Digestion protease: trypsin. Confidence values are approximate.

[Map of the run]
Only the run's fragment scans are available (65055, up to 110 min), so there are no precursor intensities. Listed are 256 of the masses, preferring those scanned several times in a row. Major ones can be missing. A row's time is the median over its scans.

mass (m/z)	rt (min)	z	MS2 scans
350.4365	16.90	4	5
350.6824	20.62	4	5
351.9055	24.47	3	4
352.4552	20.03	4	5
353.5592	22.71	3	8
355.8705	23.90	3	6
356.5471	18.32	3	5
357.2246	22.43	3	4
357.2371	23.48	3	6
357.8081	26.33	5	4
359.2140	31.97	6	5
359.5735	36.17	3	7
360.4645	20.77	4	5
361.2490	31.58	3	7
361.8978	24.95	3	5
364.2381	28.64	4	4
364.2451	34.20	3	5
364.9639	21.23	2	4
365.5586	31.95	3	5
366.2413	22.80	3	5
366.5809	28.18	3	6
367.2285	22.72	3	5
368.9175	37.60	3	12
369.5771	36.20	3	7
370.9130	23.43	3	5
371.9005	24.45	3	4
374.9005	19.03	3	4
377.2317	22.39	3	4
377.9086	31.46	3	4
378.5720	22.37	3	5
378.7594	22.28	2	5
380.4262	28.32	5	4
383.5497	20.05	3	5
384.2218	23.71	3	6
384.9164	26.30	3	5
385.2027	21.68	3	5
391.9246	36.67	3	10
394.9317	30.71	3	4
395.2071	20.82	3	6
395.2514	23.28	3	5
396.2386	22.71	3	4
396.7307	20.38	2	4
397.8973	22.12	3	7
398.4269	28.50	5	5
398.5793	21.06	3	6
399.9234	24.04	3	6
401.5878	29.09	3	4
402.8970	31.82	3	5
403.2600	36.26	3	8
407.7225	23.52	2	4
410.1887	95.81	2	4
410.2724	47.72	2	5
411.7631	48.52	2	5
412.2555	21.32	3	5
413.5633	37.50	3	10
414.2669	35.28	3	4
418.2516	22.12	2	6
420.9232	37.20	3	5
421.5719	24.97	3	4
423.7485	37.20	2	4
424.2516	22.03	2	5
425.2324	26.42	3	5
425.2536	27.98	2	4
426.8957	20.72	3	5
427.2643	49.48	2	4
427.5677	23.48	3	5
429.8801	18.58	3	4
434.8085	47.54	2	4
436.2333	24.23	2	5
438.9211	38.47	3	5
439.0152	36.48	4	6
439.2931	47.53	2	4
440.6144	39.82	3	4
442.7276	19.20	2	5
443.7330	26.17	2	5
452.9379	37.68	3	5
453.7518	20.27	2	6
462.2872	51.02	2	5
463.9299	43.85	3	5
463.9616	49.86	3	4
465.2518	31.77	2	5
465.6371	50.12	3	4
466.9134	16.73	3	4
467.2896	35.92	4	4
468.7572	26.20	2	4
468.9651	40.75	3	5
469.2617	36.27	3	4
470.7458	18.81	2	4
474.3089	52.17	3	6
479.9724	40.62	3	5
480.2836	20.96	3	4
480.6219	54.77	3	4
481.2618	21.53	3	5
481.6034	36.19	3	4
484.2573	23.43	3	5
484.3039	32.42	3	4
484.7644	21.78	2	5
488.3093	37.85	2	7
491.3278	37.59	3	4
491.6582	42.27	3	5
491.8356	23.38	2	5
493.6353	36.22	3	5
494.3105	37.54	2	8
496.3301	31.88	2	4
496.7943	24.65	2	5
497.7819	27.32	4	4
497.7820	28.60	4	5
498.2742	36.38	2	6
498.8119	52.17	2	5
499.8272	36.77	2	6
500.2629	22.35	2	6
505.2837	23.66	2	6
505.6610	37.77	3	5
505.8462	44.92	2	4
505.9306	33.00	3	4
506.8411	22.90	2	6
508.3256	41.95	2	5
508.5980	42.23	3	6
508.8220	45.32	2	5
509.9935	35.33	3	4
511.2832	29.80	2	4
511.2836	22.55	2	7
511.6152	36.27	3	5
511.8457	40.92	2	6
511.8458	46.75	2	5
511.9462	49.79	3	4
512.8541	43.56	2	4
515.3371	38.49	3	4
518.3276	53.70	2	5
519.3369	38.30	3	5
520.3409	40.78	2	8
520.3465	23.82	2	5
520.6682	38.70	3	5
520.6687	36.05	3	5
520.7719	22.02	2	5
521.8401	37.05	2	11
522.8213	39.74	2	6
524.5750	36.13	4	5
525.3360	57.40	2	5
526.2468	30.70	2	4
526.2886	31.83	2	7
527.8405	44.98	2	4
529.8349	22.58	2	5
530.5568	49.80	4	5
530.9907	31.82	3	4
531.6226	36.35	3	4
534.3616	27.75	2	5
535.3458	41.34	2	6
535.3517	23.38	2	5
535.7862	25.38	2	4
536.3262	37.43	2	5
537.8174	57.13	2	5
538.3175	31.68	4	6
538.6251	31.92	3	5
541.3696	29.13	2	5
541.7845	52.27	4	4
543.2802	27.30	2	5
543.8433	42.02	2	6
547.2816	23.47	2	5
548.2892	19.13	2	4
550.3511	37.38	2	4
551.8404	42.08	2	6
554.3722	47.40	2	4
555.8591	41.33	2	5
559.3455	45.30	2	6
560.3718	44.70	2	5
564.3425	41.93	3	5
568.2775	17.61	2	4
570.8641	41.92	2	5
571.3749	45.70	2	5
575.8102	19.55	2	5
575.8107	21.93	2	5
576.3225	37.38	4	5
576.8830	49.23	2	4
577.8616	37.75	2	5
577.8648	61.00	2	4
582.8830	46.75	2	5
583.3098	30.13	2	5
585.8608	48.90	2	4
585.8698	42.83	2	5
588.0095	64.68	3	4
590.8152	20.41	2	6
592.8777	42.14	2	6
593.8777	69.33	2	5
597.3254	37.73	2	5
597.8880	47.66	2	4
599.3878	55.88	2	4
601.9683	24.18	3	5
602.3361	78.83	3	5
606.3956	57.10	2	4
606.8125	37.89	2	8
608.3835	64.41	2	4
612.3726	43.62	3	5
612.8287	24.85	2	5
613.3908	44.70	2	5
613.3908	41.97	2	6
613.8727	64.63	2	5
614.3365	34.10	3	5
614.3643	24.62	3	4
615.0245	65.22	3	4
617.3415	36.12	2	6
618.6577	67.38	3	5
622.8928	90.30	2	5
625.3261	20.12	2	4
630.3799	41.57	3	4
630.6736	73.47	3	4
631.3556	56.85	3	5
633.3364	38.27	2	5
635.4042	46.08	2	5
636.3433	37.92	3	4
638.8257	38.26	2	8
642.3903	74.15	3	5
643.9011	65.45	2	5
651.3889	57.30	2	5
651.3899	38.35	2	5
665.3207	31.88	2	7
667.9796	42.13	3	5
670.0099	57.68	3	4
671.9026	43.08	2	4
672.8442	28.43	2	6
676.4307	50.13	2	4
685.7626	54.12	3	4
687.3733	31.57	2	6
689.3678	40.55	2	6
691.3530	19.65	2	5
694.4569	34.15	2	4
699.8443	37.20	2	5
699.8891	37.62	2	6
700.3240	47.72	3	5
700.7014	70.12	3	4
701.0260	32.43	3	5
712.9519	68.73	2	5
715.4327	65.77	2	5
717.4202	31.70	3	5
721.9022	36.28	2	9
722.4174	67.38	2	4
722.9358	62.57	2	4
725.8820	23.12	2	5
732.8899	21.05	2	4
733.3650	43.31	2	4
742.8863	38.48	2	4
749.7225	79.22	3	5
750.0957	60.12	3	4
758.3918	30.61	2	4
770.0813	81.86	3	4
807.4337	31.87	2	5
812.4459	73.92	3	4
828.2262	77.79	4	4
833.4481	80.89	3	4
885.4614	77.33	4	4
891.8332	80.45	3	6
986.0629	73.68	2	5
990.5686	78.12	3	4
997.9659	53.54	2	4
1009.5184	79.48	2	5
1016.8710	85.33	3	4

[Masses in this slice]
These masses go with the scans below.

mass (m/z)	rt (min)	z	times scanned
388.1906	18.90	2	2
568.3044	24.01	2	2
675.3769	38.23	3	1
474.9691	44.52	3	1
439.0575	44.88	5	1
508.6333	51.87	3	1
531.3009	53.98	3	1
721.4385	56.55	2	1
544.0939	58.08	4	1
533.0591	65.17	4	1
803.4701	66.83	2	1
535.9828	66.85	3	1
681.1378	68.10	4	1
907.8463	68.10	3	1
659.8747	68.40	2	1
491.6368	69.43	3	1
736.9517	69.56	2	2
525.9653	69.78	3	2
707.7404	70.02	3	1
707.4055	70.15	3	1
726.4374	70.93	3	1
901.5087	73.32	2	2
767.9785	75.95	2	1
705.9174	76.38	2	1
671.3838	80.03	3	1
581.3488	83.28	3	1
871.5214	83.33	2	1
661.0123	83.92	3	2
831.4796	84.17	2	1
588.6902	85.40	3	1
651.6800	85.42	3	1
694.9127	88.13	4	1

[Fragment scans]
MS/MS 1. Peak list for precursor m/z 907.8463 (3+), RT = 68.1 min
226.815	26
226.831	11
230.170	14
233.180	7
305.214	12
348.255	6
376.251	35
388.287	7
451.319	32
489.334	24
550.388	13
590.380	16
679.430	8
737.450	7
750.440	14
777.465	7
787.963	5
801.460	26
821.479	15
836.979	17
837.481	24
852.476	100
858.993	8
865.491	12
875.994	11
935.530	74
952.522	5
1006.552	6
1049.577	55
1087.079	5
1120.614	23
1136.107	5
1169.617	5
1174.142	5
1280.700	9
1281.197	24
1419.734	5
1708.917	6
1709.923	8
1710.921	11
ID: (+304.21)-AITFDPGYK(+304.21)APSGEEVK(+304.21) (near certain, 99%)
Ions assigned:
226.815	26	?
226.831	11	?
230.170	14	?
233.180	7	?
305.214	12	cleaved tag
348.255	6	a1+
376.251	35	b1+
388.287	7	?
451.319	32	y1+
489.334	24	b2+
550.388	13	y2+
590.380	16	b3+
679.430	8	y3+
737.450	7	b4+
750.440	14	PGYK(+304.21) internal
777.465	7	?
787.963	5	?
801.460	26	b9++
821.479	15	PGYK(+304.21)A internal
836.979	17	b10++
837.481	24	b10++ M+1
852.476	100	b5+
858.993	8	?
865.491	12	y5+
875.994	11	?
935.530	74	y12++
952.522	5	y6+
1006.552	6	b7+
1049.577	55	y7+
1087.079	5	?
1120.614	23	y8+
1136.107	5	b16++
1169.617	5	b8+
1174.142	5	?
1280.700	9	?
1281.197	24	?
1419.734	5	?
1708.917	6	?
1709.923	8	?
1710.921	11	?

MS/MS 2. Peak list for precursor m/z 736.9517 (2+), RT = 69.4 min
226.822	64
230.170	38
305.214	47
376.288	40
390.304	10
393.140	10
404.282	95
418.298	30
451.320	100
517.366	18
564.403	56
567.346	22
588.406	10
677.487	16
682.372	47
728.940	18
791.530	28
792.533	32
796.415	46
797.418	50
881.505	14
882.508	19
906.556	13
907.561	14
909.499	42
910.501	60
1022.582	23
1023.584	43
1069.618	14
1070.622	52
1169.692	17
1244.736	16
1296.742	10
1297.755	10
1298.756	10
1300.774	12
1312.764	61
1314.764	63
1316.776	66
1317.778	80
ID: (+304.21)-VYDNILK(+304.21) (near certain, 99%)
Ions assigned:
226.822	64	?
230.170	38	?
305.214	47	cleaved tag
376.288	40	a1+
390.304	10	?
393.140	10	YDN internal
404.282	95	b1+
418.298	30	?
451.320	100	y1+
517.366	18	?
564.403	56	y2+
567.346	22	b2+
588.406	10	?
677.487	16	y3+
682.372	47	b3+
728.940	18	?
791.530	28	y4+
792.533	32	?
796.415	46	b4+
797.418	50	?
881.505	14	a5+
882.508	19	?
906.556	13	y5+
907.561	14	y5+ M+1
909.499	42	b5+
910.501	60	?
1022.582	23	b6+
1023.584	43	?
1069.618	14	y6+
1070.622	52	?
1169.692	17	?
1244.736	16	?
1296.742	10	?
1297.755	10	?
1298.756	10	?
1300.774	12	?
1312.764	61	?
1314.764	63	?
1316.776	66	?
1317.778	80	?

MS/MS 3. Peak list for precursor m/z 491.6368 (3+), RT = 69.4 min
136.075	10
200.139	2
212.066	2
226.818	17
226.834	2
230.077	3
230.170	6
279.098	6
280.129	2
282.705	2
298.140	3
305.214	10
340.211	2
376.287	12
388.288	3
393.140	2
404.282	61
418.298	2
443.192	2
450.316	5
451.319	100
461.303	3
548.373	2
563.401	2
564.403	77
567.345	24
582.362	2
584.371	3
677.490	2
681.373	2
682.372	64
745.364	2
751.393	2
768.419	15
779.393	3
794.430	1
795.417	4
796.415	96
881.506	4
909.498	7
The same neutral mass as scan 2, in a different charge state and at about the same time. Recurring here: scan 2's b1+, b2+, b3+, b4+, b5+, y1+, y2+ and y3+.
ID: (+304.21)-VYDNILK(+304.21) (very likely, 95%)
Ions assigned:
136.075	10	imm(Y)
200.139	2	?
212.066	2	?
226.818	17	?
226.834	2	?
230.077	3	DN internal
230.170	6	?
279.098	6	YD internal
280.129	2	?
282.705	2	y2++
298.140	3	?
305.214	10	cleaved tag
340.211	2	?
376.287	12	a1+
388.288	3	?
393.140	2	YDN internal
404.282	61	b1+
418.298	2	?
443.192	2	?
450.316	5	?
451.319	100	y1+
461.303	3	?
548.373	2	?
563.401	2	?
564.403	77	y2+
567.345	24	b2+
582.362	2	?
584.371	3	?
677.490	2	y3+
681.373	2	?
682.372	64	b3+
745.364	2	?
751.393	2	?
768.419	15	a4+
779.393	3	b4-NH3+
794.430	1	?
795.417	4	?
796.415	96	b4+
881.506	4	a5+
909.498	7	b5+

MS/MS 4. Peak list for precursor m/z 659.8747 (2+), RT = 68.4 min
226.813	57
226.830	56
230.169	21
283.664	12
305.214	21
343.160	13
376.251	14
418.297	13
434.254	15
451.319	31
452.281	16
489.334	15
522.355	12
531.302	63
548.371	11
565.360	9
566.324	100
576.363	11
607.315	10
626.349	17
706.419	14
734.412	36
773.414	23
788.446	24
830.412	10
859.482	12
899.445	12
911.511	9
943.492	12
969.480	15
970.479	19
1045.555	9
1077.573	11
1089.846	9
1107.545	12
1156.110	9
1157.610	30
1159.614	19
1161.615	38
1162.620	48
ID: (+304.21)-ALSPDAWVR (near certain, 99%)
Ions assigned:
226.813	57	?
226.830	56	?
230.169	21	?
283.664	12	?
305.214	21	cleaved tag
343.160	13	?
376.251	14	b1+
418.297	13	?
434.254	15	?
451.319	31	?
452.281	16	?
489.334	15	b2+
522.355	12	?
531.302	63	y4+
548.371	11	a3+
565.360	9	?
566.324	100	?
576.363	11	b3+
607.315	10	?
626.349	17	?
706.419	14	?
734.412	36	?
773.414	23	?
788.446	24	b5+
830.412	10	y7+
859.482	12	b6+
899.445	12	?
911.511	9	?
943.492	12	y8+
969.480	15	?
970.479	19	?
1045.555	9	b7+
1077.573	11	?
1089.846	9	?
1107.545	12	?
1156.110	9	?
1157.610	30	?
1159.614	19	?
1161.615	38	?
1162.620	48	?

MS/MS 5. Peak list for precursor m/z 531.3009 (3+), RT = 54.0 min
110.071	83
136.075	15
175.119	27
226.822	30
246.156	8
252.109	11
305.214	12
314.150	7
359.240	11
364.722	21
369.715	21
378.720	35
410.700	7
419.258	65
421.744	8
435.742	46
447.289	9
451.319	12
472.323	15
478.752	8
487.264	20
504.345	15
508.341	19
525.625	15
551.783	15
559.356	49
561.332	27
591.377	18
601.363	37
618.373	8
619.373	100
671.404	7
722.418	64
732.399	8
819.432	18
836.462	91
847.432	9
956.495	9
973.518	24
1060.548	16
ID: (+304.21)-NLSHNYSLLAR (near certain, 99%)
Ions assigned:
110.071	83	imm(H)
136.075	15	imm(Y)
175.119	27	y1+
226.822	30	?
246.156	8	y2+
252.109	11	HN internal
305.214	12	cleaved tag
314.150	7	?
359.240	11	y3+
364.722	21	?
369.715	21	b4-H2O++
378.720	35	b4++
410.700	7	?
419.258	65	b1+
421.744	8	?
435.742	46	b5++
447.289	9	?
451.319	12	?
472.323	15	y4+
478.752	8	y8-NH3++
487.264	20	y8++
504.345	15	a2+
508.341	19	?
525.625	15	parent-NH3+++
551.783	15	b7-H2O++
559.356	49	y5+
561.332	27	?
591.377	18	a3+
601.363	37	b3-H2O+
618.373	8	?
619.373	100	b3+
671.404	7	?
722.418	64	y6+
732.399	8	?
819.432	18	y7-NH3+
836.462	91	y7+
847.432	9	?
956.495	9	y8-NH3+
973.518	24	y8+
1060.548	16	y9+

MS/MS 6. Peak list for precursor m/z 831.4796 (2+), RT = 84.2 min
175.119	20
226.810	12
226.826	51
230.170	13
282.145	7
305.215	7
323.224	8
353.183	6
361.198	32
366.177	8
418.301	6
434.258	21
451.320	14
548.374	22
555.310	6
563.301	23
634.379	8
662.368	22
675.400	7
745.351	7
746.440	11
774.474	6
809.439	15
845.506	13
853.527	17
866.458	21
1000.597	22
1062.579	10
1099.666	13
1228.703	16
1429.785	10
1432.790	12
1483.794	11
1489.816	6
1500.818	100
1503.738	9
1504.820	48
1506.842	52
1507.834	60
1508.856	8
ID: (+304.21)-EEVFGPVVNLVR (near certain, 99%)
Ions assigned:
175.119	20	y1+
226.810	12	?
226.826	51	?
230.170	13	?
282.145	7	?
305.215	7	cleaved tag
323.224	8	?
353.183	6	?
361.198	32	?
366.177	8	?
418.301	6	?
434.258	21	b1+
451.320	14	?
548.374	22	?
555.310	6	?
563.301	23	b2+
634.379	8	a3+
662.368	22	b3+
675.400	7	?
745.351	7	?
746.440	11	?
774.474	6	?
809.439	15	b4+
845.506	13	?
853.527	17	y8+
866.458	21	b5+
1000.597	22	y9+
1062.579	10	b7+
1099.666	13	y10+
1228.703	16	y11+
1429.785	10	?
1432.790	12	?
1483.794	11	?
1489.816	6	?
1500.818	100	?
1503.738	9	?
1504.820	48	?
1506.842	52	?
1507.834	60	?
1508.856	8	?

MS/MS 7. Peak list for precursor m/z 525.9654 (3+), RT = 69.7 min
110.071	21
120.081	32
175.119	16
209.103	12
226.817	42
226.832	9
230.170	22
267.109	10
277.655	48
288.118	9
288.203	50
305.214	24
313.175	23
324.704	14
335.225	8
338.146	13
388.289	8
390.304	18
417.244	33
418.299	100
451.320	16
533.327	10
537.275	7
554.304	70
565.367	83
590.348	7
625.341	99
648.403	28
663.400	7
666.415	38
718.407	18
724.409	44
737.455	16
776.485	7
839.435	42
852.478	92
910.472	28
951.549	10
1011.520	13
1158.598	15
ID: (+304.21)-LFTADVAHELR (near certain, 99%)
Ions assigned:
110.071	21	imm(H)
120.081	32	imm(F)
175.119	16	y1+
209.103	12	AH internal
226.817	42	?
226.832	9	?
230.170	22	?
267.109	10	HE internal
277.655	48	y4++
288.118	9	TAD internal
288.203	50	y2+
305.214	24	cleaved tag
313.175	23	y5++
324.704	14	?
335.225	8	?
338.146	13	AHE internal
388.289	8	?
390.304	18	a1+
417.244	33	y3+
418.299	100	b1+
451.320	16	?
533.327	10	?
537.275	7	y4-NH3+
554.304	70	y4+
565.367	83	b2+
590.348	7	?
625.341	99	y5+
648.403	28	b3-H2O+
663.400	7	?
666.415	38	b3+
718.407	18	?
724.409	44	y6+
737.455	16	b4+
776.485	7	?
839.435	42	y7+
852.478	92	b5+
910.472	28	y8+
951.549	10	b6+
1011.520	13	y9+
1158.598	15	y10+

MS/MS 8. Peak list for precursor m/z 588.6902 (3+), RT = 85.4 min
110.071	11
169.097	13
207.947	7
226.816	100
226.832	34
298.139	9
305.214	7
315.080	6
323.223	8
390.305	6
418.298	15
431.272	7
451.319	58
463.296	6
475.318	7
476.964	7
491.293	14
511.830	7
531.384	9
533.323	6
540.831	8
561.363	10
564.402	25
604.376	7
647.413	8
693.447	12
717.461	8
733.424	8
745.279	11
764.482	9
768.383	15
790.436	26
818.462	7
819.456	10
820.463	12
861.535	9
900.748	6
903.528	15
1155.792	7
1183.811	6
ID: (+304.21)-WIEGLPAELK(+304.21) (near certain, 99%)
Ions assigned:
110.071	11	?
169.097	13	?
207.947	7	?
226.816	100	?
226.832	34	?
298.139	9	PAE internal
305.214	7	cleaved tag
315.080	6	?
323.223	8	?
390.305	6	?
418.298	15	?
431.272	7	y5++
451.319	58	y1+
463.296	6	a1+
475.318	7	?
476.964	7	?
491.293	14	b1+
511.830	7	?
531.384	9	?
533.323	6	?
540.831	8	?
561.363	10	?
564.402	25	y2+
604.376	7	b2+
647.413	8	?
693.447	12	y3+
717.461	8	?
733.424	8	b3+
745.279	11	?
764.482	9	y4+
768.383	15	?
790.436	26	b4+
818.462	7	?
819.456	10	?
820.463	12	?
861.535	9	y5+
900.748	6	?
903.528	15	b5+
1155.792	7	?
1183.811	6	?

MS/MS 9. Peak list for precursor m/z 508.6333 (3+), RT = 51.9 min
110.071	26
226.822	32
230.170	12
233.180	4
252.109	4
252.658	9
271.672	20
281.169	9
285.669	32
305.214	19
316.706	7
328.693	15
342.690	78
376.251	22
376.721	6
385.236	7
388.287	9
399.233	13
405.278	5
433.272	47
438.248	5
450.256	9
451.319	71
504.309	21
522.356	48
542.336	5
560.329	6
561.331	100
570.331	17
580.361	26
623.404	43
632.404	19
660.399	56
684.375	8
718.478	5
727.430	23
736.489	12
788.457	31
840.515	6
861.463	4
ID: (+304.21)-QHNLFEK(+304.21) (near certain, 99%)
Ions assigned:
110.071	26	imm(H)
226.822	32	?
230.170	12	?
233.180	4	?
252.109	4	?
252.658	9	?
271.672	20	?
281.169	9	?
285.669	32	b2++
305.214	19	cleaved tag
316.706	7	?
328.693	15	?
342.690	78	b3++
376.251	22	?
376.721	6	?
385.236	7	?
388.287	9	?
399.233	13	b4++
405.278	5	a1+
433.272	47	b1+
438.248	5	?
450.256	9	?
451.319	71	y1+
504.309	21	?
522.356	48	?
542.336	5	a2+
560.329	6	?
561.331	100	?
570.331	17	b2+
580.361	26	y2+
623.404	43	?
632.404	19	?
660.399	56	?
684.375	8	b3+
718.478	5	?
727.430	23	y3+
736.489	12	?
788.457	31	?
840.515	6	y4+
861.463	4	?
Looks chimeric with: (+304.21)-AQGVQLTAK(+304.21) (3+, m/z 508.65): b2+ 504.31, y2+ 522.36, b3+ 561.33, y3+ 623.40, b4+ 660.40, y4+ 736.49, b5+ 788.46

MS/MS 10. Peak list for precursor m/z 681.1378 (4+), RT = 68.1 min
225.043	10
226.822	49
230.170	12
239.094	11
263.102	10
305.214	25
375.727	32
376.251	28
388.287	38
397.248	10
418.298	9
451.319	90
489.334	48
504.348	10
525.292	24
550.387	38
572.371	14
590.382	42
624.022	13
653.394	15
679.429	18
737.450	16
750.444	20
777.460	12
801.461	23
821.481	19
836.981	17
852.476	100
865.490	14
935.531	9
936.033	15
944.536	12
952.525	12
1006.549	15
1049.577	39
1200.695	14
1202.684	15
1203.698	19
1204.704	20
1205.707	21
The same neutral mass as scan 1, at another charge and at about the same time. The peaks in common include scan 1's b10++, y1+, y2+, y3+, y5+, y6+, y7+ and y12++.
ID: (+304.21)-AITFDPGYK(+304.21)APSGEEVK(+304.21) (near certain, 99%)
Ions assigned:
225.043	10	?
226.822	49	?
230.170	12	?
239.094	11	?
263.102	10	FD internal
305.214	25	cleaved tag
375.727	32	?
376.251	28	b1+
388.287	38	?
397.248	10	?
418.298	9	?
451.319	90	y1+
489.334	48	b2+
504.348	10	K(+304.21)A internal
525.292	24	y7++
550.387	38	y2+
572.371	14	b3-H2O+
590.382	42	b3+
624.022	13	y12+++
653.394	15	GYK(+304.21) internal
679.429	18	y3+
737.450	16	b4+
750.444	20	PGYK(+304.21) internal
777.460	12	?
801.461	23	b9++
821.481	19	PGYK(+304.21)A internal
836.981	17	b10++
852.476	100	b5+
865.490	14	y5+
935.531	9	y12++
936.033	15	y12++ M+1
944.536	12	?
952.525	12	y6+
1006.549	15	b7+
1049.577	39	y7+
1200.695	14	?
1202.684	15	?
1203.698	19	?
1204.704	20	?
1205.707	21	?

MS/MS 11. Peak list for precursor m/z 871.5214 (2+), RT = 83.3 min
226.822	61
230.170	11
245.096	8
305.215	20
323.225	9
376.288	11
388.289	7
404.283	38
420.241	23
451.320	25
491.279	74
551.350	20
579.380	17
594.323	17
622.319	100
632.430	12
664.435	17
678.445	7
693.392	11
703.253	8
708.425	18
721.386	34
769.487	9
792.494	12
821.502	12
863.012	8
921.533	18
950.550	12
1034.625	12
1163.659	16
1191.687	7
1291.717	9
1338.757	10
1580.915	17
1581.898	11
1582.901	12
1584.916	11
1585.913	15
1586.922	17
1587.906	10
ID: (+304.21)-VFLQELEQK(+304.21) (near certain, 99%)
Ions assigned:
226.822	61	?
230.170	11	?
245.096	8	?
305.215	20	cleaved tag
323.225	9	?
376.288	11	a1+
388.289	7	?
404.283	38	b1+
420.241	23	?
451.320	25	y1+
491.279	74	?
551.350	20	b2+
579.380	17	y2+
594.323	17	?
622.319	100	?
632.430	12	?
664.435	17	b3+
678.445	7	?
693.392	11	?
703.253	8	?
708.425	18	y3+
721.386	34	?
769.487	9	?
792.494	12	b4+
821.502	12	y4+
863.012	8	parent-NH3++
921.533	18	b5+
950.550	12	y5+
1034.625	12	b6+
1163.659	16	b7+
1191.687	7	y7+
1291.717	9	b8+
1338.757	10	y8+
1580.915	17	?
1581.898	11	?
1582.901	12	?
1584.916	11	?
1585.913	15	?
1586.922	17	?
1587.906	10	?

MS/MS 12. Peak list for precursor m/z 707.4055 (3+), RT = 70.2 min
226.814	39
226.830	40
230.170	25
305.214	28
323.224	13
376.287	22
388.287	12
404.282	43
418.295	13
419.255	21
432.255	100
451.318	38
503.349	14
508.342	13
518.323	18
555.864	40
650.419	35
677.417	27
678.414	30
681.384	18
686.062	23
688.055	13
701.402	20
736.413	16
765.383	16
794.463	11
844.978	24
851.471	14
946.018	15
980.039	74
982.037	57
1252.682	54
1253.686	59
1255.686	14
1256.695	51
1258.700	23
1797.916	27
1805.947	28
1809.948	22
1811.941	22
ID: (+304.21)-NVYIK(+304.21)EAFDTGVR (near certain, 99%)
Ions assigned:
226.814	39	?
226.830	40	?
230.170	25	?
305.214	28	cleaved tag
323.224	13	?
376.287	22	?
388.287	12	?
404.282	43	?
418.295	13	?
419.255	21	b1+
432.255	100	y4+
451.318	38	?
503.349	14	?
508.342	13	?
518.323	18	b2+
555.864	40	?
650.419	35	?
677.417	27	?
678.414	30	b6++
681.384	18	b3+
686.062	23	?
688.055	13	?
701.402	20	parent-H2O+++
736.413	16	?
765.383	16	y7+
794.463	11	b4+
844.978	24	b9++
851.471	14	y12++
946.018	15	?
980.039	74	?
982.037	57	?
1252.682	54	?
1253.686	59	?
1255.686	14	?
1256.695	51	?
1258.700	23	?
1797.916	27	?
1805.947	28	?
1809.948	22	?
1811.941	22	?

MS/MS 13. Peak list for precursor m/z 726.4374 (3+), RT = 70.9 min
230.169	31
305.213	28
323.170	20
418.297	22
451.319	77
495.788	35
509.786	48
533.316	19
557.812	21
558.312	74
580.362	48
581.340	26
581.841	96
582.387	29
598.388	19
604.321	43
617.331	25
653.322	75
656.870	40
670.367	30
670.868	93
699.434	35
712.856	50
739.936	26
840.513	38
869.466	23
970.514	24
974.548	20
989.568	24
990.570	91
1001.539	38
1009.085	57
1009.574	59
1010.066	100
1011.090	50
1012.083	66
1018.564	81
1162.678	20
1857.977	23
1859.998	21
ID: (+304.21)-IK(+304.21)LAEAEDTFK(+304.21) (very likely, 90%)
Ions assigned:
230.169	31	?
305.213	28	cleaved tag
323.170	20	?
418.297	22	b1+
451.319	77	y1+
495.788	35	?
509.786	48	?
533.316	19	?
557.812	21	?
558.312	74	?
580.362	48	?
581.340	26	?
581.841	96	?
582.387	29	b5++
598.388	19	y2+
604.321	43	?
617.331	25	?
653.322	75	?
656.870	40	?
670.367	30	?
670.868	93	?
699.434	35	y3+
712.856	50	?
739.936	26	b8++
840.513	38	?
869.466	23	?
970.514	24	?
974.548	20	?
989.568	24	?
990.570	91	?
1001.539	38	?
1009.085	57	?
1009.574	59	?
1010.066	100	?
1011.090	50	?
1012.083	66	?
1018.564	81	?
1162.678	20	?
1857.977	23	?
1859.998	21	?

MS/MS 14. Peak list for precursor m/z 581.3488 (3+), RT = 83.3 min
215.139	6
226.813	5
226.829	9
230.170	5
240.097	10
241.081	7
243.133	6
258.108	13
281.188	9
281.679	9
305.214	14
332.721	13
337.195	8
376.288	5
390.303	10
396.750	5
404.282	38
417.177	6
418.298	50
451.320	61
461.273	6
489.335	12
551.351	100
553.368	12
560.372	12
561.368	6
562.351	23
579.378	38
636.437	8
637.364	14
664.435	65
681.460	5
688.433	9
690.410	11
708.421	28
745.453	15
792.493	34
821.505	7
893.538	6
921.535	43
The same neutral mass as scan 11, in a different charge state and at about the same time. The peaks in common include scan 11's b2+, b3+, b4+, b5+, y1+, y2+, y3+ and y4+.
ID: (+304.21)-VFLQELEQK(+304.21) (near certain, 99%)
Ions assigned:
215.139	6	EL-CO internal
226.813	5	?
226.829	9	?
230.170	5	?
240.097	10	QE-H2O internal
241.081	7	?
243.133	6	EL internal
258.108	13	QE internal
281.188	9	?
281.679	9	y2-NH3++
305.214	14	cleaved tag
332.721	13	?
337.195	8	?
376.288	5	a1+
390.303	10	?
396.750	5	?
404.282	38	b1+
417.177	6	?
418.298	50	?
451.320	61	y1+
461.273	6	?
489.335	12	?
551.351	100	b2+
553.368	12	?
560.372	12	?
561.368	6	y2-H2O+
562.351	23	y2-NH3+
579.378	38	y2+
636.437	8	a3+
637.364	14	?
664.435	65	b3+
681.460	5	?
688.433	9	?
690.410	11	y3-H2O+
708.421	28	y3+
745.453	15	?
792.493	34	b4+
821.505	7	y4+
893.538	6	a5+
921.535	43	b5+

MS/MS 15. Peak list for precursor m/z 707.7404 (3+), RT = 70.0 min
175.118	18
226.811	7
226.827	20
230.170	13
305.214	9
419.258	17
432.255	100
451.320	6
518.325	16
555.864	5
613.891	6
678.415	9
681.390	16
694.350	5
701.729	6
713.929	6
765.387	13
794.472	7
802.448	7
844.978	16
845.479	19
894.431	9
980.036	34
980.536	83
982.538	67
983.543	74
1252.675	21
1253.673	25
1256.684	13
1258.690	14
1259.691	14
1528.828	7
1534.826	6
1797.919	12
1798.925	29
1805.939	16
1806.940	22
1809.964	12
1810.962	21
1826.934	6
ID: (+304.21)-NVYIK(+304.21)EAFDTGVR via the M+1 peak (near certain, 99%)
Ions assigned:
175.118	18	y1+
226.811	7	?
226.827	20	?
230.170	13	?
305.214	9	cleaved tag
419.258	17	b1+
432.255	100	y4+
451.320	6	?
518.325	16	b2+
555.864	5	?
613.891	6	b5++
678.415	9	b6++
681.390	16	b3+
694.350	5	y6+
701.729	6	parent-NH3+++
713.929	6	b7++
765.387	13	y7+
794.472	7	b4+
802.448	7	?
844.978	16	b9++
845.479	19	b9++ M+1
894.431	9	y8+
980.036	34	?
980.536	83	?
982.538	67	?
983.543	74	?
1252.675	21	?
1253.673	25	?
1256.684	13	?
1258.690	14	?
1259.691	14	?
1528.828	7	?
1534.826	6	?
1797.919	12	?
1798.925	29	?
1805.939	16	?
1806.940	22	?
1809.964	12	?
1810.962	21	?
1826.934	6	?

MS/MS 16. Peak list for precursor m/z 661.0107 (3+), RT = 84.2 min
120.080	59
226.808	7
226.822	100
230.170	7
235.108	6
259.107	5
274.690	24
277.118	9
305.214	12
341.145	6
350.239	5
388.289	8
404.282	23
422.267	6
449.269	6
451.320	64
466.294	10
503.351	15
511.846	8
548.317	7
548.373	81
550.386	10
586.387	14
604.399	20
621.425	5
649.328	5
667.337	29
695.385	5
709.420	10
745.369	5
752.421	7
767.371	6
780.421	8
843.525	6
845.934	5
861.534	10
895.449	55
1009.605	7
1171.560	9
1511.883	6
ID: (+304.21)-GSW(+31.99)LDFEFDPK(+304.21) (very likely, 90%)
Ions assigned:
120.080	59	imm(F)
226.808	7	?
226.822	100	?
230.170	7	?
235.108	6	?
259.107	5	FE-H2O internal
274.690	24	y2++
277.118	9	FE internal
305.214	12	cleaved tag
341.145	6	?
350.239	5	?
388.289	8	?
404.282	23	?
422.267	6	?
449.269	6	b2+
451.320	64	y1+
466.294	10	?
503.351	15	?
511.846	8	?
548.317	7	?
548.373	81	y2+
550.386	10	?
586.387	14	?
604.399	20	?
621.425	5	?
649.328	5	b3-H2O+
667.337	29	b3+
695.385	5	?
709.420	10	?
745.369	5	?
752.421	7	a4+
767.371	6	?
780.421	8	b4+
843.525	6	?
845.934	5	?
861.534	10	?
895.449	55	b5+
1009.605	7	?
1171.560	9	b7+
1511.883	6	?

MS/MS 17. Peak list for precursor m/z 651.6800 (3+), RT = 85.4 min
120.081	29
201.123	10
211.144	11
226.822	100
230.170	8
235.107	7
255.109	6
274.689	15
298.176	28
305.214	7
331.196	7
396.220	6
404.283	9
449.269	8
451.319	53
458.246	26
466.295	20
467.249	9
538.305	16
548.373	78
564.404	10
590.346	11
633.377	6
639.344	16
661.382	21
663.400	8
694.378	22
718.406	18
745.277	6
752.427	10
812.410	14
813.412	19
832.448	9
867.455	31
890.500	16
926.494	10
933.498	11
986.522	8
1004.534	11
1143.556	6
Compared with scan 16, this peptide measures about 27.99 Da lighter. Shared peaks include that scan's b2+, y1+, y2+ and y2++. Shifted by that mass: that scan's b3+ to 639.34, b4+ to 752.43, b5+ to 867.46, b7+ to 1143.56.
ID: (+304.21)-GSW(+3.99)LDFEFDPK(+304.21) (very likely, 90%)
Ions assigned:
120.081	29	imm(F)
201.123	10	?
211.144	11	?
226.822	100	?
230.170	8	?
235.107	7	?
255.109	6	?
274.689	15	y2++
298.176	28	?
305.214	7	cleaved tag
331.196	7	?
396.220	6	?
404.283	9	?
449.269	8	b2+
451.319	53	y1+
458.246	26	?
466.295	20	?
467.249	9	?
538.305	16	?
548.373	78	y2+
564.404	10	?
590.346	11	?
633.377	6	?
639.344	16	b3+
661.382	21	?
663.400	8	y3+
694.378	22	?
718.406	18	?
745.277	6	?
752.427	10	b4+
812.410	14	?
813.412	19	?
832.448	9	?
867.455	31	b5+
890.500	16	?
926.494	10	?
933.498	11	?
986.522	8	?
1004.534	11	?
1143.556	6	b7+

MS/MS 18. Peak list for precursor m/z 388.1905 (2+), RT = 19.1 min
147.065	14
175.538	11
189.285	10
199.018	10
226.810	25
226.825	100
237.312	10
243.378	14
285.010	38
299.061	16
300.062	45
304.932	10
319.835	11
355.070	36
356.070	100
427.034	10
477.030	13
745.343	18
ID: no peptide assigned

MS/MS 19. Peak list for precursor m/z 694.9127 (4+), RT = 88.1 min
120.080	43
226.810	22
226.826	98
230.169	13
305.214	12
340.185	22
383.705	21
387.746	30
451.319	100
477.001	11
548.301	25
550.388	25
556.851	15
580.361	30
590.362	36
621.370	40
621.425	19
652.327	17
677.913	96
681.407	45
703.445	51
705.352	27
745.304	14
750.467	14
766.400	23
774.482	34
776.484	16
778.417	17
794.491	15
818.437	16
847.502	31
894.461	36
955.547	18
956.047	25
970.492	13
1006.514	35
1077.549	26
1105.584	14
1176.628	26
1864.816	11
ID: (+304.21)-EVFK(+304.21)ELPLEFSVEAVK(+304.21) (near certain, 99%)
Ions assigned:
120.080	43	imm(F)
226.810	22	?
226.826	98	?
230.169	13	?
305.214	12	cleaved tag
340.185	22	ELP internal
383.705	21	?
387.746	30	?
451.319	100	y1+
477.001	11	?
548.301	25	?
550.388	25	y2+
556.851	15	b4++
580.361	30	?
590.362	36	?
621.370	40	b5++
621.425	19	y3+
652.327	17	?
677.913	96	b6++
681.407	45	?
703.445	51	?
705.352	27	?
745.304	14	?
750.467	14	y4+
766.400	23	?
774.482	34	?
776.484	16	?
778.417	17	?
794.491	15	?
818.437	16	?
847.502	31	b9++
894.461	36	?
955.547	18	b11-H2O++
956.047	25	b11-NH3++
970.492	13	?
1006.514	35	?
1077.549	26	?
1105.584	14	?
1176.628	26	?
1864.816	11	?
Looks chimeric with: (+304.21)-NEFAQLASTINESLSR (3+, m/z 695.37): b2+ 548.30, y6+ 705.35, b4+ 766.40, y7+ 818.44, b5+ 894.46, y9+ 1006.51, y10+ 1077.55

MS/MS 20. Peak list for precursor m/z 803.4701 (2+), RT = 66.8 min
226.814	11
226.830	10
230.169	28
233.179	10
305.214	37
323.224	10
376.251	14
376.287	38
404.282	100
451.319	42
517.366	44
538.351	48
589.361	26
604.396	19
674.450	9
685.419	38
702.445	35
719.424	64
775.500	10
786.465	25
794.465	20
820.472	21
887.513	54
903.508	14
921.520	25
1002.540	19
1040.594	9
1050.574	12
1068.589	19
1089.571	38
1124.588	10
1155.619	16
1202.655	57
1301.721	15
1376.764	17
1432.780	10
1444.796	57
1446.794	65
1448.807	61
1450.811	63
ID: (+304.21)-VLSDTTFSK(+304.21) (near certain, 99%)
Ions assigned:
226.814	11	?
226.830	10	?
230.169	28	?
233.179	10	?
305.214	37	cleaved tag
323.224	10	?
376.251	14	?
376.287	38	a1+
404.282	100	b1+
451.319	42	y1+
517.366	44	b2+
538.351	48	y2+
589.361	26	?
604.396	19	b3+
674.450	9	?
685.419	38	y3+
702.445	35	?
719.424	64	b4+
775.500	10	?
786.465	25	y4+
794.465	20	parent-H2O++
820.472	21	b5+
887.513	54	y5+
903.508	14	b6-H2O+
921.520	25	b6+
1002.540	19	y6+
1040.594	9	a7+
1050.574	12	b7-H2O+
1068.589	19	b7+
1089.571	38	y7+
1124.588	10	?
1155.619	16	b8+
1202.655	57	y8+
1301.721	15	?
1376.764	17	?
1432.780	10	?
1444.796	57	?
1446.794	65	?
1448.807	61	?
1450.811	63	?

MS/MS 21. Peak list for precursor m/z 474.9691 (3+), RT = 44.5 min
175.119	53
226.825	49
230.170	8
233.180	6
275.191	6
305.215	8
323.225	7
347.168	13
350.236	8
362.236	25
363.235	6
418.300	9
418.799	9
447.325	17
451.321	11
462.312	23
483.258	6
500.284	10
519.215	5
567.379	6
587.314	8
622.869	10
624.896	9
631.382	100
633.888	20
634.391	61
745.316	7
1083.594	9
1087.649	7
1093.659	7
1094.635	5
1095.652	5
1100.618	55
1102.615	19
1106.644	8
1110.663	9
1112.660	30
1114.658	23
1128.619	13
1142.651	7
ID: (+304.21)-K(+304.21)VSPLDR (very likely, 95%)
Ions assigned:
175.119	53	y1+
226.825	49	?
230.170	8	?
233.180	6	?
275.191	6	?
305.215	8	cleaved tag
323.225	7	?
347.168	13	?
350.236	8	?
362.236	25	?
363.235	6	?
418.300	9	?
418.799	9	b2++
447.325	17	?
451.321	11	?
462.312	23	b3++
483.258	6	y4-NH3+
500.284	10	y4+
519.215	5	?
567.379	6	b5++
587.314	8	y5+
622.869	10	?
624.896	9	b6++
631.382	100	?
633.888	20	?
634.391	61	?
745.316	7	?
1083.594	9	?
1087.649	7	?
1093.659	7	?
1094.635	5	?
1095.652	5	?
1100.618	55	?
1102.615	19	?
1106.644	8	?
1110.663	9	?
1112.660	30	?
1114.658	23	?
1128.619	13	?
1142.651	7	?

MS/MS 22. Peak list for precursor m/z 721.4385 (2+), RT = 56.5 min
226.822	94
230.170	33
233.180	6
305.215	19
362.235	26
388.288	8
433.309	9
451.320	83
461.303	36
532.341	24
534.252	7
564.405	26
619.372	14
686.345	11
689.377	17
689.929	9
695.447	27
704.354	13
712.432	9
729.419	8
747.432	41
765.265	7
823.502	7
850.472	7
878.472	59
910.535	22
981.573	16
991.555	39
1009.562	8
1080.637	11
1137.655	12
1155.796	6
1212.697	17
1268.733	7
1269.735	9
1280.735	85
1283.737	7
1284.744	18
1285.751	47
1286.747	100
ID: (+304.21)-GVASQMIK(+304.21) (near certain, 99%)
Ions assigned:
226.822	94	?
230.170	33	?
233.180	6	?
305.215	19	cleaved tag
362.235	26	b1+
388.288	8	?
433.309	9	a2+
451.320	83	y1+
461.303	36	b2+
532.341	24	b3+
534.252	7	?
564.405	26	y2+
619.372	14	b4+
686.345	11	?
689.377	17	?
689.929	9	?
695.447	27	y3+
704.354	13	?
712.432	9	parent-H2O++
729.419	8	b5-H2O+
747.432	41	b5+
765.265	7	?
823.502	7	y4+
850.472	7	a6+
878.472	59	b6+
910.535	22	y5+
981.573	16	y6+
991.555	39	b7+
1009.562	8	?
1080.637	11	y7+
1137.655	12	?
1155.796	6	?
1212.697	17	?
1268.733	7	?
1269.735	9	?
1280.735	85	?
1283.737	7	?
1284.744	18	?
1285.751	47	?
1286.747	100	?

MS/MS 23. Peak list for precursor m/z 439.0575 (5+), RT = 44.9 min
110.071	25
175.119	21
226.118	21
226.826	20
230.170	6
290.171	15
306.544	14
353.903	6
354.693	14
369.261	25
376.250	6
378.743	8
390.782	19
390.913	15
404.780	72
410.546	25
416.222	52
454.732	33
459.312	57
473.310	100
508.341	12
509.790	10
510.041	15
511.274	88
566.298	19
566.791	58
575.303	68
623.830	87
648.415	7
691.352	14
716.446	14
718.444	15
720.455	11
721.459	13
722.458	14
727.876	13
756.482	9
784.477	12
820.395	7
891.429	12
ID: (+304.21)-K(+304.21)AHPQLAEEFTRR (near certain, 99%)
Ions assigned:
110.071	25	imm(H)
175.119	21	y1+
226.118	21	PQ internal
226.826	20	?
230.170	6	?
290.171	15	y4++
306.544	14	?
353.903	6	?
354.693	14	y5++
369.261	25	b1++
376.250	6	?
378.743	8	?
390.782	19	?
390.913	15	b5+++
404.780	72	b2++
410.546	25	?
416.222	52	y10+++
454.732	33	y7++
459.312	57	?
473.310	100	b3++
508.341	12	?
509.790	10	?
510.041	15	?
511.274	88	y8++
566.298	19	y9-H2O++
566.791	58	y9-NH3++
575.303	68	y9++
623.830	87	y10++
648.415	7	?
691.352	14	y5-NH3+
716.446	14	?
718.444	15	?
720.455	11	?
721.459	13	?
722.458	14	?
727.876	13	y12++
756.482	9	?
784.477	12	?
820.395	7	y6-NH3+
891.429	12	y7-NH3+

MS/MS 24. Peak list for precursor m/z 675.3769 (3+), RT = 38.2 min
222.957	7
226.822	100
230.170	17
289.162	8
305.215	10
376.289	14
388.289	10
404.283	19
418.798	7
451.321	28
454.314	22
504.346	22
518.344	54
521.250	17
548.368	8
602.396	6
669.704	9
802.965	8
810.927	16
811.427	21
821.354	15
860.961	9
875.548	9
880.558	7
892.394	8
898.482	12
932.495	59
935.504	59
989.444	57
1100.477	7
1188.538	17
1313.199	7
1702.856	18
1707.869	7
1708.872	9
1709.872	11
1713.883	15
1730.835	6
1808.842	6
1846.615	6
ID: (+304.21)-VK(+304.21)AQPAGNETMNR (near certain, 99%)
Ions assigned:
222.957	7	?
226.822	100	?
230.170	17	?
289.162	8	y2+
305.215	10	cleaved tag
376.289	14	a1+
388.289	10	?
404.283	19	b1+
418.798	7	b2++
451.321	28	?
454.314	22	b3++
504.346	22	?
518.344	54	b4++
521.250	17	y4+
548.368	8	?
602.396	6	?
669.704	9	parent-NH3+++
802.965	8	b10++
810.927	16	y12++
811.427	21	y12++ M+1
821.354	15	y7+
860.961	9	?
875.548	9	?
880.558	7	?
892.394	8	y8+
898.482	12	?
932.495	59	?
935.504	59	?
989.444	57	y9+
1100.477	7	y10-NH3+
1188.538	17	y11+
1313.199	7	?
1702.856	18	?
1707.869	7	?
1708.872	9	?
1709.872	11	?
1713.883	15	?
1730.835	6	?
1808.842	6	?
1846.615	6	?

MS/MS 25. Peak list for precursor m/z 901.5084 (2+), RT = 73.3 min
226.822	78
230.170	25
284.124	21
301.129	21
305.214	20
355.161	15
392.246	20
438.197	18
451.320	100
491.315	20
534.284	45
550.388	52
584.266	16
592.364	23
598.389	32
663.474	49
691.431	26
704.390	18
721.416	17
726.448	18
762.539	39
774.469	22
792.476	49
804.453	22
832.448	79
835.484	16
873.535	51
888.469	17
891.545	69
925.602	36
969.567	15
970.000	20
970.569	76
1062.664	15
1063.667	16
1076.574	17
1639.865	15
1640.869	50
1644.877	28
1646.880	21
ID: (+304.21)-GGDLGQPFQFK(+304.21) (near certain, 99%)
Ions assigned:
226.822	78	?
230.170	25	?
284.124	21	?
301.129	21	?
305.214	20	cleaved tag
355.161	15	?
392.246	20	?
438.197	18	?
451.320	100	y1+
491.315	20	?
534.284	45	b3+
550.388	52	?
584.266	16	?
592.364	23	?
598.389	32	y2+
663.474	49	?
691.431	26	?
704.390	18	b5+
721.416	17	?
726.448	18	y3+
762.539	39	?
774.469	22	?
792.476	49	?
804.453	22	a6+
832.448	79	b6+
835.484	16	?
873.535	51	?
888.469	17	?
891.545	69	?
925.602	36	?
969.567	15	?
970.000	20	?
970.569	76	y5+
1062.664	15	?
1063.667	16	?
1076.574	17	b8+
1639.865	15	?
1640.869	50	?
1644.877	28	?
1646.880	21	?
Looks chimeric with: (+304.21)-SVTVTVPADATQYHYVIVK(+304.21) (3+, m/z 900.51): b2+ 491.32, y2+ 550.39, b3+ 592.36, y3+ 663.47, b4+ 691.43, y4+ 762.54, b5+ 792.48, b6+ 891.55, y5+ 925.60, y6+ 1062.66

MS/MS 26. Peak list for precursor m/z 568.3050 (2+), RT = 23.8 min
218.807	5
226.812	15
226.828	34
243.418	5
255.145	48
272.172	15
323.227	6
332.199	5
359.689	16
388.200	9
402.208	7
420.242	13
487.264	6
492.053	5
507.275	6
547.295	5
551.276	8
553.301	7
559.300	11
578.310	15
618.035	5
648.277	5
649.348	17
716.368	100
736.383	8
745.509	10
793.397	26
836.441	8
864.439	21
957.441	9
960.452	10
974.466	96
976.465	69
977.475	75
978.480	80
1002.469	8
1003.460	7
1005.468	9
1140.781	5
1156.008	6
ID: (+304.21)-DSAASGAPR (near certain, 99%)
Ions assigned:
218.807	5	?
226.812	15	?
226.828	34	?
243.418	5	?
255.145	48	y2-NH3+
272.172	15	y2+
323.227	6	?
332.199	5	?
359.689	16	?
388.200	9	?
402.208	7	?
420.242	13	b1+
487.264	6	y5+
492.053	5	?
507.275	6	b2+
547.295	5	?
551.276	8	?
553.301	7	?
559.300	11	parent-H2O++
578.310	15	b3+
618.035	5	?
648.277	5	?
649.348	17	b4+
716.368	100	y8+
736.383	8	b5+
745.509	10	?
793.397	26	b6+
836.441	8	a7+
864.439	21	b7+
957.441	9	?
960.452	10	?
974.466	96	?
976.465	69	?
977.475	75	?
978.480	80	?
1002.469	8	?
1003.460	7	?
1005.468	9	?
1140.781	5	?
1156.008	6	?

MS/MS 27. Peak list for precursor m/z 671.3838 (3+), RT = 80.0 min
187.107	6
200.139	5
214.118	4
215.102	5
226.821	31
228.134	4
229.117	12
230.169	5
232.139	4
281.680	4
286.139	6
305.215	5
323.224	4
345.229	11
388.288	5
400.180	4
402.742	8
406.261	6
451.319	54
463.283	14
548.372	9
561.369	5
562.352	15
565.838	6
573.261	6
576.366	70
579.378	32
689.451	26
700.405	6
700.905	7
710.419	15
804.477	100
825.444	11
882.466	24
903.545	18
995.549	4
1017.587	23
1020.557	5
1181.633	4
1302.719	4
ID: (+304.21)-TGLIDVNLGDMQK(+304.21) (near certain, 99%)
Ions assigned:
187.107	6	DV-CO internal
200.139	5	NL-CO internal
214.118	4	VN internal
215.102	5	DV internal
226.821	31	?
228.134	4	NL internal
229.117	12	ID internal
230.169	5	?
232.139	4	?
281.680	4	y2-NH3++
286.139	6	LGD internal
305.215	5	cleaved tag
323.224	4	?
345.229	11	?
388.288	5	?
400.180	4	NLGD internal
402.742	8	?
406.261	6	b1+
451.319	54	y1+
463.283	14	b2+
548.372	9	a3+
561.369	5	y2-H2O+
562.352	15	y2-NH3+
565.838	6	?
573.261	6	?
576.366	70	b3+
579.378	32	y2+
689.451	26	b4+
700.405	6	?
700.905	7	?
710.419	15	y3+
804.477	100	b5+
825.444	11	y4+
882.466	24	y5+
903.545	18	b6+
995.549	4	y6+
1017.587	23	b7+
1020.557	5	?
1181.633	4	?
1302.719	4	b10+

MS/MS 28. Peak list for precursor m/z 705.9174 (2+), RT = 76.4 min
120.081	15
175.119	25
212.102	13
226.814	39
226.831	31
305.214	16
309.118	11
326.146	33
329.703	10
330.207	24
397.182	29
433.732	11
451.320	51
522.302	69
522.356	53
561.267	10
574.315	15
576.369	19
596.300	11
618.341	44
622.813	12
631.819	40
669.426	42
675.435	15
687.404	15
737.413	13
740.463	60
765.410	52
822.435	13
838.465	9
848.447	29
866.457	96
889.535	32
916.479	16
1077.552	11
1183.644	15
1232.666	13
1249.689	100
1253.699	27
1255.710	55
ID: (+304.21)-SLAVVDYALR (very likely, 90%)
Ions assigned:
120.081	15	?
175.119	25	y1+
212.102	13	?
226.814	39	?
226.831	31	?
305.214	16	cleaved tag
309.118	11	?
326.146	33	?
329.703	10	?
330.207	24	?
397.182	29	?
433.732	11	?
451.320	51	?
522.302	69	y4+
522.356	53	?
561.267	10	?
574.315	15	?
576.369	19	b3+
596.300	11	?
618.341	44	?
622.813	12	?
631.819	40	?
669.426	42	?
675.435	15	b4+
687.404	15	?
737.413	13	?
740.463	60	?
765.410	52	?
822.435	13	?
838.465	9	?
848.447	29	?
866.457	96	?
889.535	32	b6+
916.479	16	?
1077.552	11	?
1183.644	15	?
1232.666	13	?
1249.689	100	?
1253.699	27	?
1255.710	55	?

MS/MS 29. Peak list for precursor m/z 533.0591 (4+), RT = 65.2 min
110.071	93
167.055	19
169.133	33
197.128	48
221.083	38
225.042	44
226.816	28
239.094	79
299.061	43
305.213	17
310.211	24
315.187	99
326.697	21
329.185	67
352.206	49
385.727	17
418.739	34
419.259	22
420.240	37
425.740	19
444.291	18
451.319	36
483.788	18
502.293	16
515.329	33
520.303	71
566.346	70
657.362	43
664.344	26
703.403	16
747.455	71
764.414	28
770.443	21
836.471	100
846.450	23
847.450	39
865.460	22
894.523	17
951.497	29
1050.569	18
ID: (+304.21)-NTHLPVIVDPSHAVGIR (near certain, 99%)
Ions assigned:
110.071	93	imm(H)
167.055	19	?
169.133	33	PV-CO internal
197.128	48	PV internal
221.083	38	?
225.042	44	?
226.816	28	?
239.094	79	?
299.061	43	?
305.213	17	cleaved tag
310.211	24	LPV internal
315.187	99	?
326.697	21	y6++
329.185	67	b3++
352.206	49	?
385.727	17	b4++
418.739	34	y8++
419.259	22	b1+
420.240	37	?
425.740	19	b5-NH3++
444.291	18	y4+
451.319	36	?
483.788	18	b6++
502.293	16	b2-H2O+
515.329	33	y5+
520.303	71	b2+
566.346	70	?
657.362	43	b3+
664.344	26	?
703.403	16	?
747.455	71	?
764.414	28	?
770.443	21	b4+
836.471	100	y8+
846.450	23	?
847.450	39	?
865.460	22	?
894.523	17	?
951.497	29	y9+
1050.569	18	y10+

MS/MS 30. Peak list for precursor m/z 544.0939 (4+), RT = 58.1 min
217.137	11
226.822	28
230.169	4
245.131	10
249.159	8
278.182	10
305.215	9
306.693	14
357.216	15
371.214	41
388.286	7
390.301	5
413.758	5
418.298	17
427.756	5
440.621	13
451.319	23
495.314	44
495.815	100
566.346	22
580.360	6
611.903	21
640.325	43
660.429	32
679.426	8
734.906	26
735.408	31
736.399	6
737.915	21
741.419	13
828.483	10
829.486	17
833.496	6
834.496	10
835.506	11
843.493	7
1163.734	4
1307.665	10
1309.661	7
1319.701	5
ID: (+304.21)-IHGEIPPK(+304.21)LEK(+304.21) (near certain, 99%)
Ions assigned:
217.137	11	?
226.822	28	?
230.169	4	?
245.131	10	?
249.159	8	?
278.182	10	b2++
305.215	9	cleaved tag
306.693	14	b3++
357.216	15	?
371.214	41	b4++
388.286	7	?
390.301	5	a1+
413.758	5	?
418.298	17	b1+
427.756	5	b5++
440.621	13	y6+++
451.319	23	y1+
495.314	44	?
495.815	100	?
566.346	22	?
580.360	6	y2+
611.903	21	y5++
640.325	43	?
660.429	32	y6++
679.426	8	?
734.906	26	?
735.408	31	?
736.399	6	?
737.915	21	?
741.419	13	b4+
828.483	10	?
829.486	17	?
833.496	6	?
834.496	10	?
835.506	11	?
843.493	7	?
1163.734	4	?
1307.665	10	?
1309.661	7	?
1319.701	5	?

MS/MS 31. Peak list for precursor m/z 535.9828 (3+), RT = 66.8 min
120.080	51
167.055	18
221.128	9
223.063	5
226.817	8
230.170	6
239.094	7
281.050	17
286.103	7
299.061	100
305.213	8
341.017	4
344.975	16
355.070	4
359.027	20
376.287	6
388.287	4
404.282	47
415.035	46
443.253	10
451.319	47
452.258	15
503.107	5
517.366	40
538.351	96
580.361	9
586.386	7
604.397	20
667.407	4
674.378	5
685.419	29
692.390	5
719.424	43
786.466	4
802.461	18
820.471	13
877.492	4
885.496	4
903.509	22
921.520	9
Same neutral mass as scan 20, at another charge and at about the same time. Recurring here: scan 20's b3+, b4+, b5+, b6+, y1+, y2+, y3+ and y4+.
ID: (+304.21)-VLSDTTFSK(+304.21) (near certain, 99%)
Ions assigned:
120.080	51	imm(F)
167.055	18	?
221.128	9	?
223.063	5	?
226.817	8	?
230.170	6	?
239.094	7	?
281.050	17	?
286.103	7	?
299.061	100	?
305.213	8	cleaved tag
341.017	4	?
344.975	16	?
355.070	4	?
359.027	20	?
376.287	6	a1+
388.287	4	?
404.282	47	b1+
415.035	46	?
443.253	10	?
451.319	47	y1+
452.258	15	?
503.107	5	?
517.366	40	b2+
538.351	96	y2+
580.361	9	?
586.386	7	b3-H2O+
604.397	20	b3+
667.407	4	y3-H2O+
674.378	5	?
685.419	29	y3+
692.390	5	?
719.424	43	b4+
786.466	4	y4+
802.461	18	b5-H2O+
820.471	13	b5+
877.492	4	?
885.496	4	?
903.509	22	b6-H2O+
921.520	9	b6+

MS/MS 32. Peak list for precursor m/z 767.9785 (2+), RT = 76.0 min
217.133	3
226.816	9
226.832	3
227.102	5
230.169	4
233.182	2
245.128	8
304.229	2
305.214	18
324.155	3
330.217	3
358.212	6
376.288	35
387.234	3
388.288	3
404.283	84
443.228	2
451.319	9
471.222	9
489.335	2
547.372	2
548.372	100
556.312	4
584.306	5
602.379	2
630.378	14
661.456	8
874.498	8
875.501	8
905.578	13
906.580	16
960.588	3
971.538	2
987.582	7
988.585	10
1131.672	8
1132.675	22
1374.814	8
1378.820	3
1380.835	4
ID: (+304.21)-VPEPFIPK(+304.21) (near certain, 99%)
Ions assigned:
217.133	3	PF-CO internal
226.816	9	?
226.832	3	?
227.102	5	PE internal
230.169	4	?
233.182	2	?
245.128	8	PF internal
304.229	2	?
305.214	18	cleaved tag
324.155	3	PEP internal
330.217	3	?
358.212	6	PFI internal
376.288	35	a1+
387.234	3	?
388.288	3	?
404.283	84	b1+
443.228	2	?
451.319	9	y1+
471.222	9	PEPF internal
489.335	2	?
547.372	2	?
548.372	100	y2+
556.312	4	?
584.306	5	PEPFI internal
602.379	2	a3+
630.378	14	b3+
661.456	8	y3+
874.498	8	b5+
875.501	8	b5+ M+1
905.578	13	y5+
906.580	16	?
960.588	3	?
971.538	2	?
987.582	7	b6+
988.585	10	?
1131.672	8	y7+
1132.675	22	?
1374.814	8	?
1378.820	3	?
1380.835	4	?

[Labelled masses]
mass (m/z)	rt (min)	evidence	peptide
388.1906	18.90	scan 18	not assigned
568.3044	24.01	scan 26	(+304.21)-DSAASGAPR
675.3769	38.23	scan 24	(+304.21)-VK(+304.21)AQPAGNETMNR
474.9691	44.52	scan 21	(+304.21)-K(+304.21)VSPLDR
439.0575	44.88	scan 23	(+304.21)-K(+304.21)AHPQLAEEFTRR
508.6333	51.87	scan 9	(+304.21)-QHNLFEK(+304.21)
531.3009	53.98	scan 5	(+304.21)-NLSHNYSLLAR
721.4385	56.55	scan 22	(+304.21)-GVASQMIK(+304.21)
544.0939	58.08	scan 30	(+304.21)-IHGEIPPK(+304.21)LEK(+304.21)
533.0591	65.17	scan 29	(+304.21)-NTHLPVIVDPSHAVGIR
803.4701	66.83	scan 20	(+304.21)-VLSDTTFSK(+304.21)
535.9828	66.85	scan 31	(+304.21)-VLSDTTFSK(+304.21)
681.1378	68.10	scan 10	(+304.21)-AITFDPGYK(+304.21)APSGEEVK(+304.21)
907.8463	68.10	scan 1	(+304.21)-AITFDPGYK(+304.21)APSGEEVK(+304.21)
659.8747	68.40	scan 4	(+304.21)-ALSPDAWVR
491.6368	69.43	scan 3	(+304.21)-VYDNILK(+304.21)
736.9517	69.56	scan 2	(+304.21)-VYDNILK(+304.21)
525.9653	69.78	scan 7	(+304.21)-LFTADVAHELR
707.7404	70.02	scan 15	(+304.21)-NVYIK(+304.21)EAFDTGVR via the M+1 peak
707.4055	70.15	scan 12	(+304.21)-NVYIK(+304.21)EAFDTGVR
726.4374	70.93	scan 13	(+304.21)-IK(+304.21)LAEAEDTFK(+304.21)
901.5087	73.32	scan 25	(+304.21)-GGDLGQPFQFK(+304.21)
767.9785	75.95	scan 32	(+304.21)-VPEPFIPK(+304.21)
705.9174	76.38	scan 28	(+304.21)-SLAVVDYALR
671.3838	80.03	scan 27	(+304.21)-TGLIDVNLGDMQK(+304.21)
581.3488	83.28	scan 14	(+304.21)-VFLQELEQK(+304.21)
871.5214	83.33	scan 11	(+304.21)-VFLQELEQK(+304.21)
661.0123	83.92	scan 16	(+304.21)-GSW(+31.99)LDFEFDPK(+304.21)
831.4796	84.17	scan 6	(+304.21)-EEVFGPVVNLVR
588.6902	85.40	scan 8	(+304.21)-WIEGLPAELK(+304.21)
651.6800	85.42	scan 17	(+304.21)-GSW(+3.99)LDFEFDPK(+304.21)
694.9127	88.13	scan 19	(+304.21)-EVFK(+304.21)ELPLEFSVEAVK(+304.21)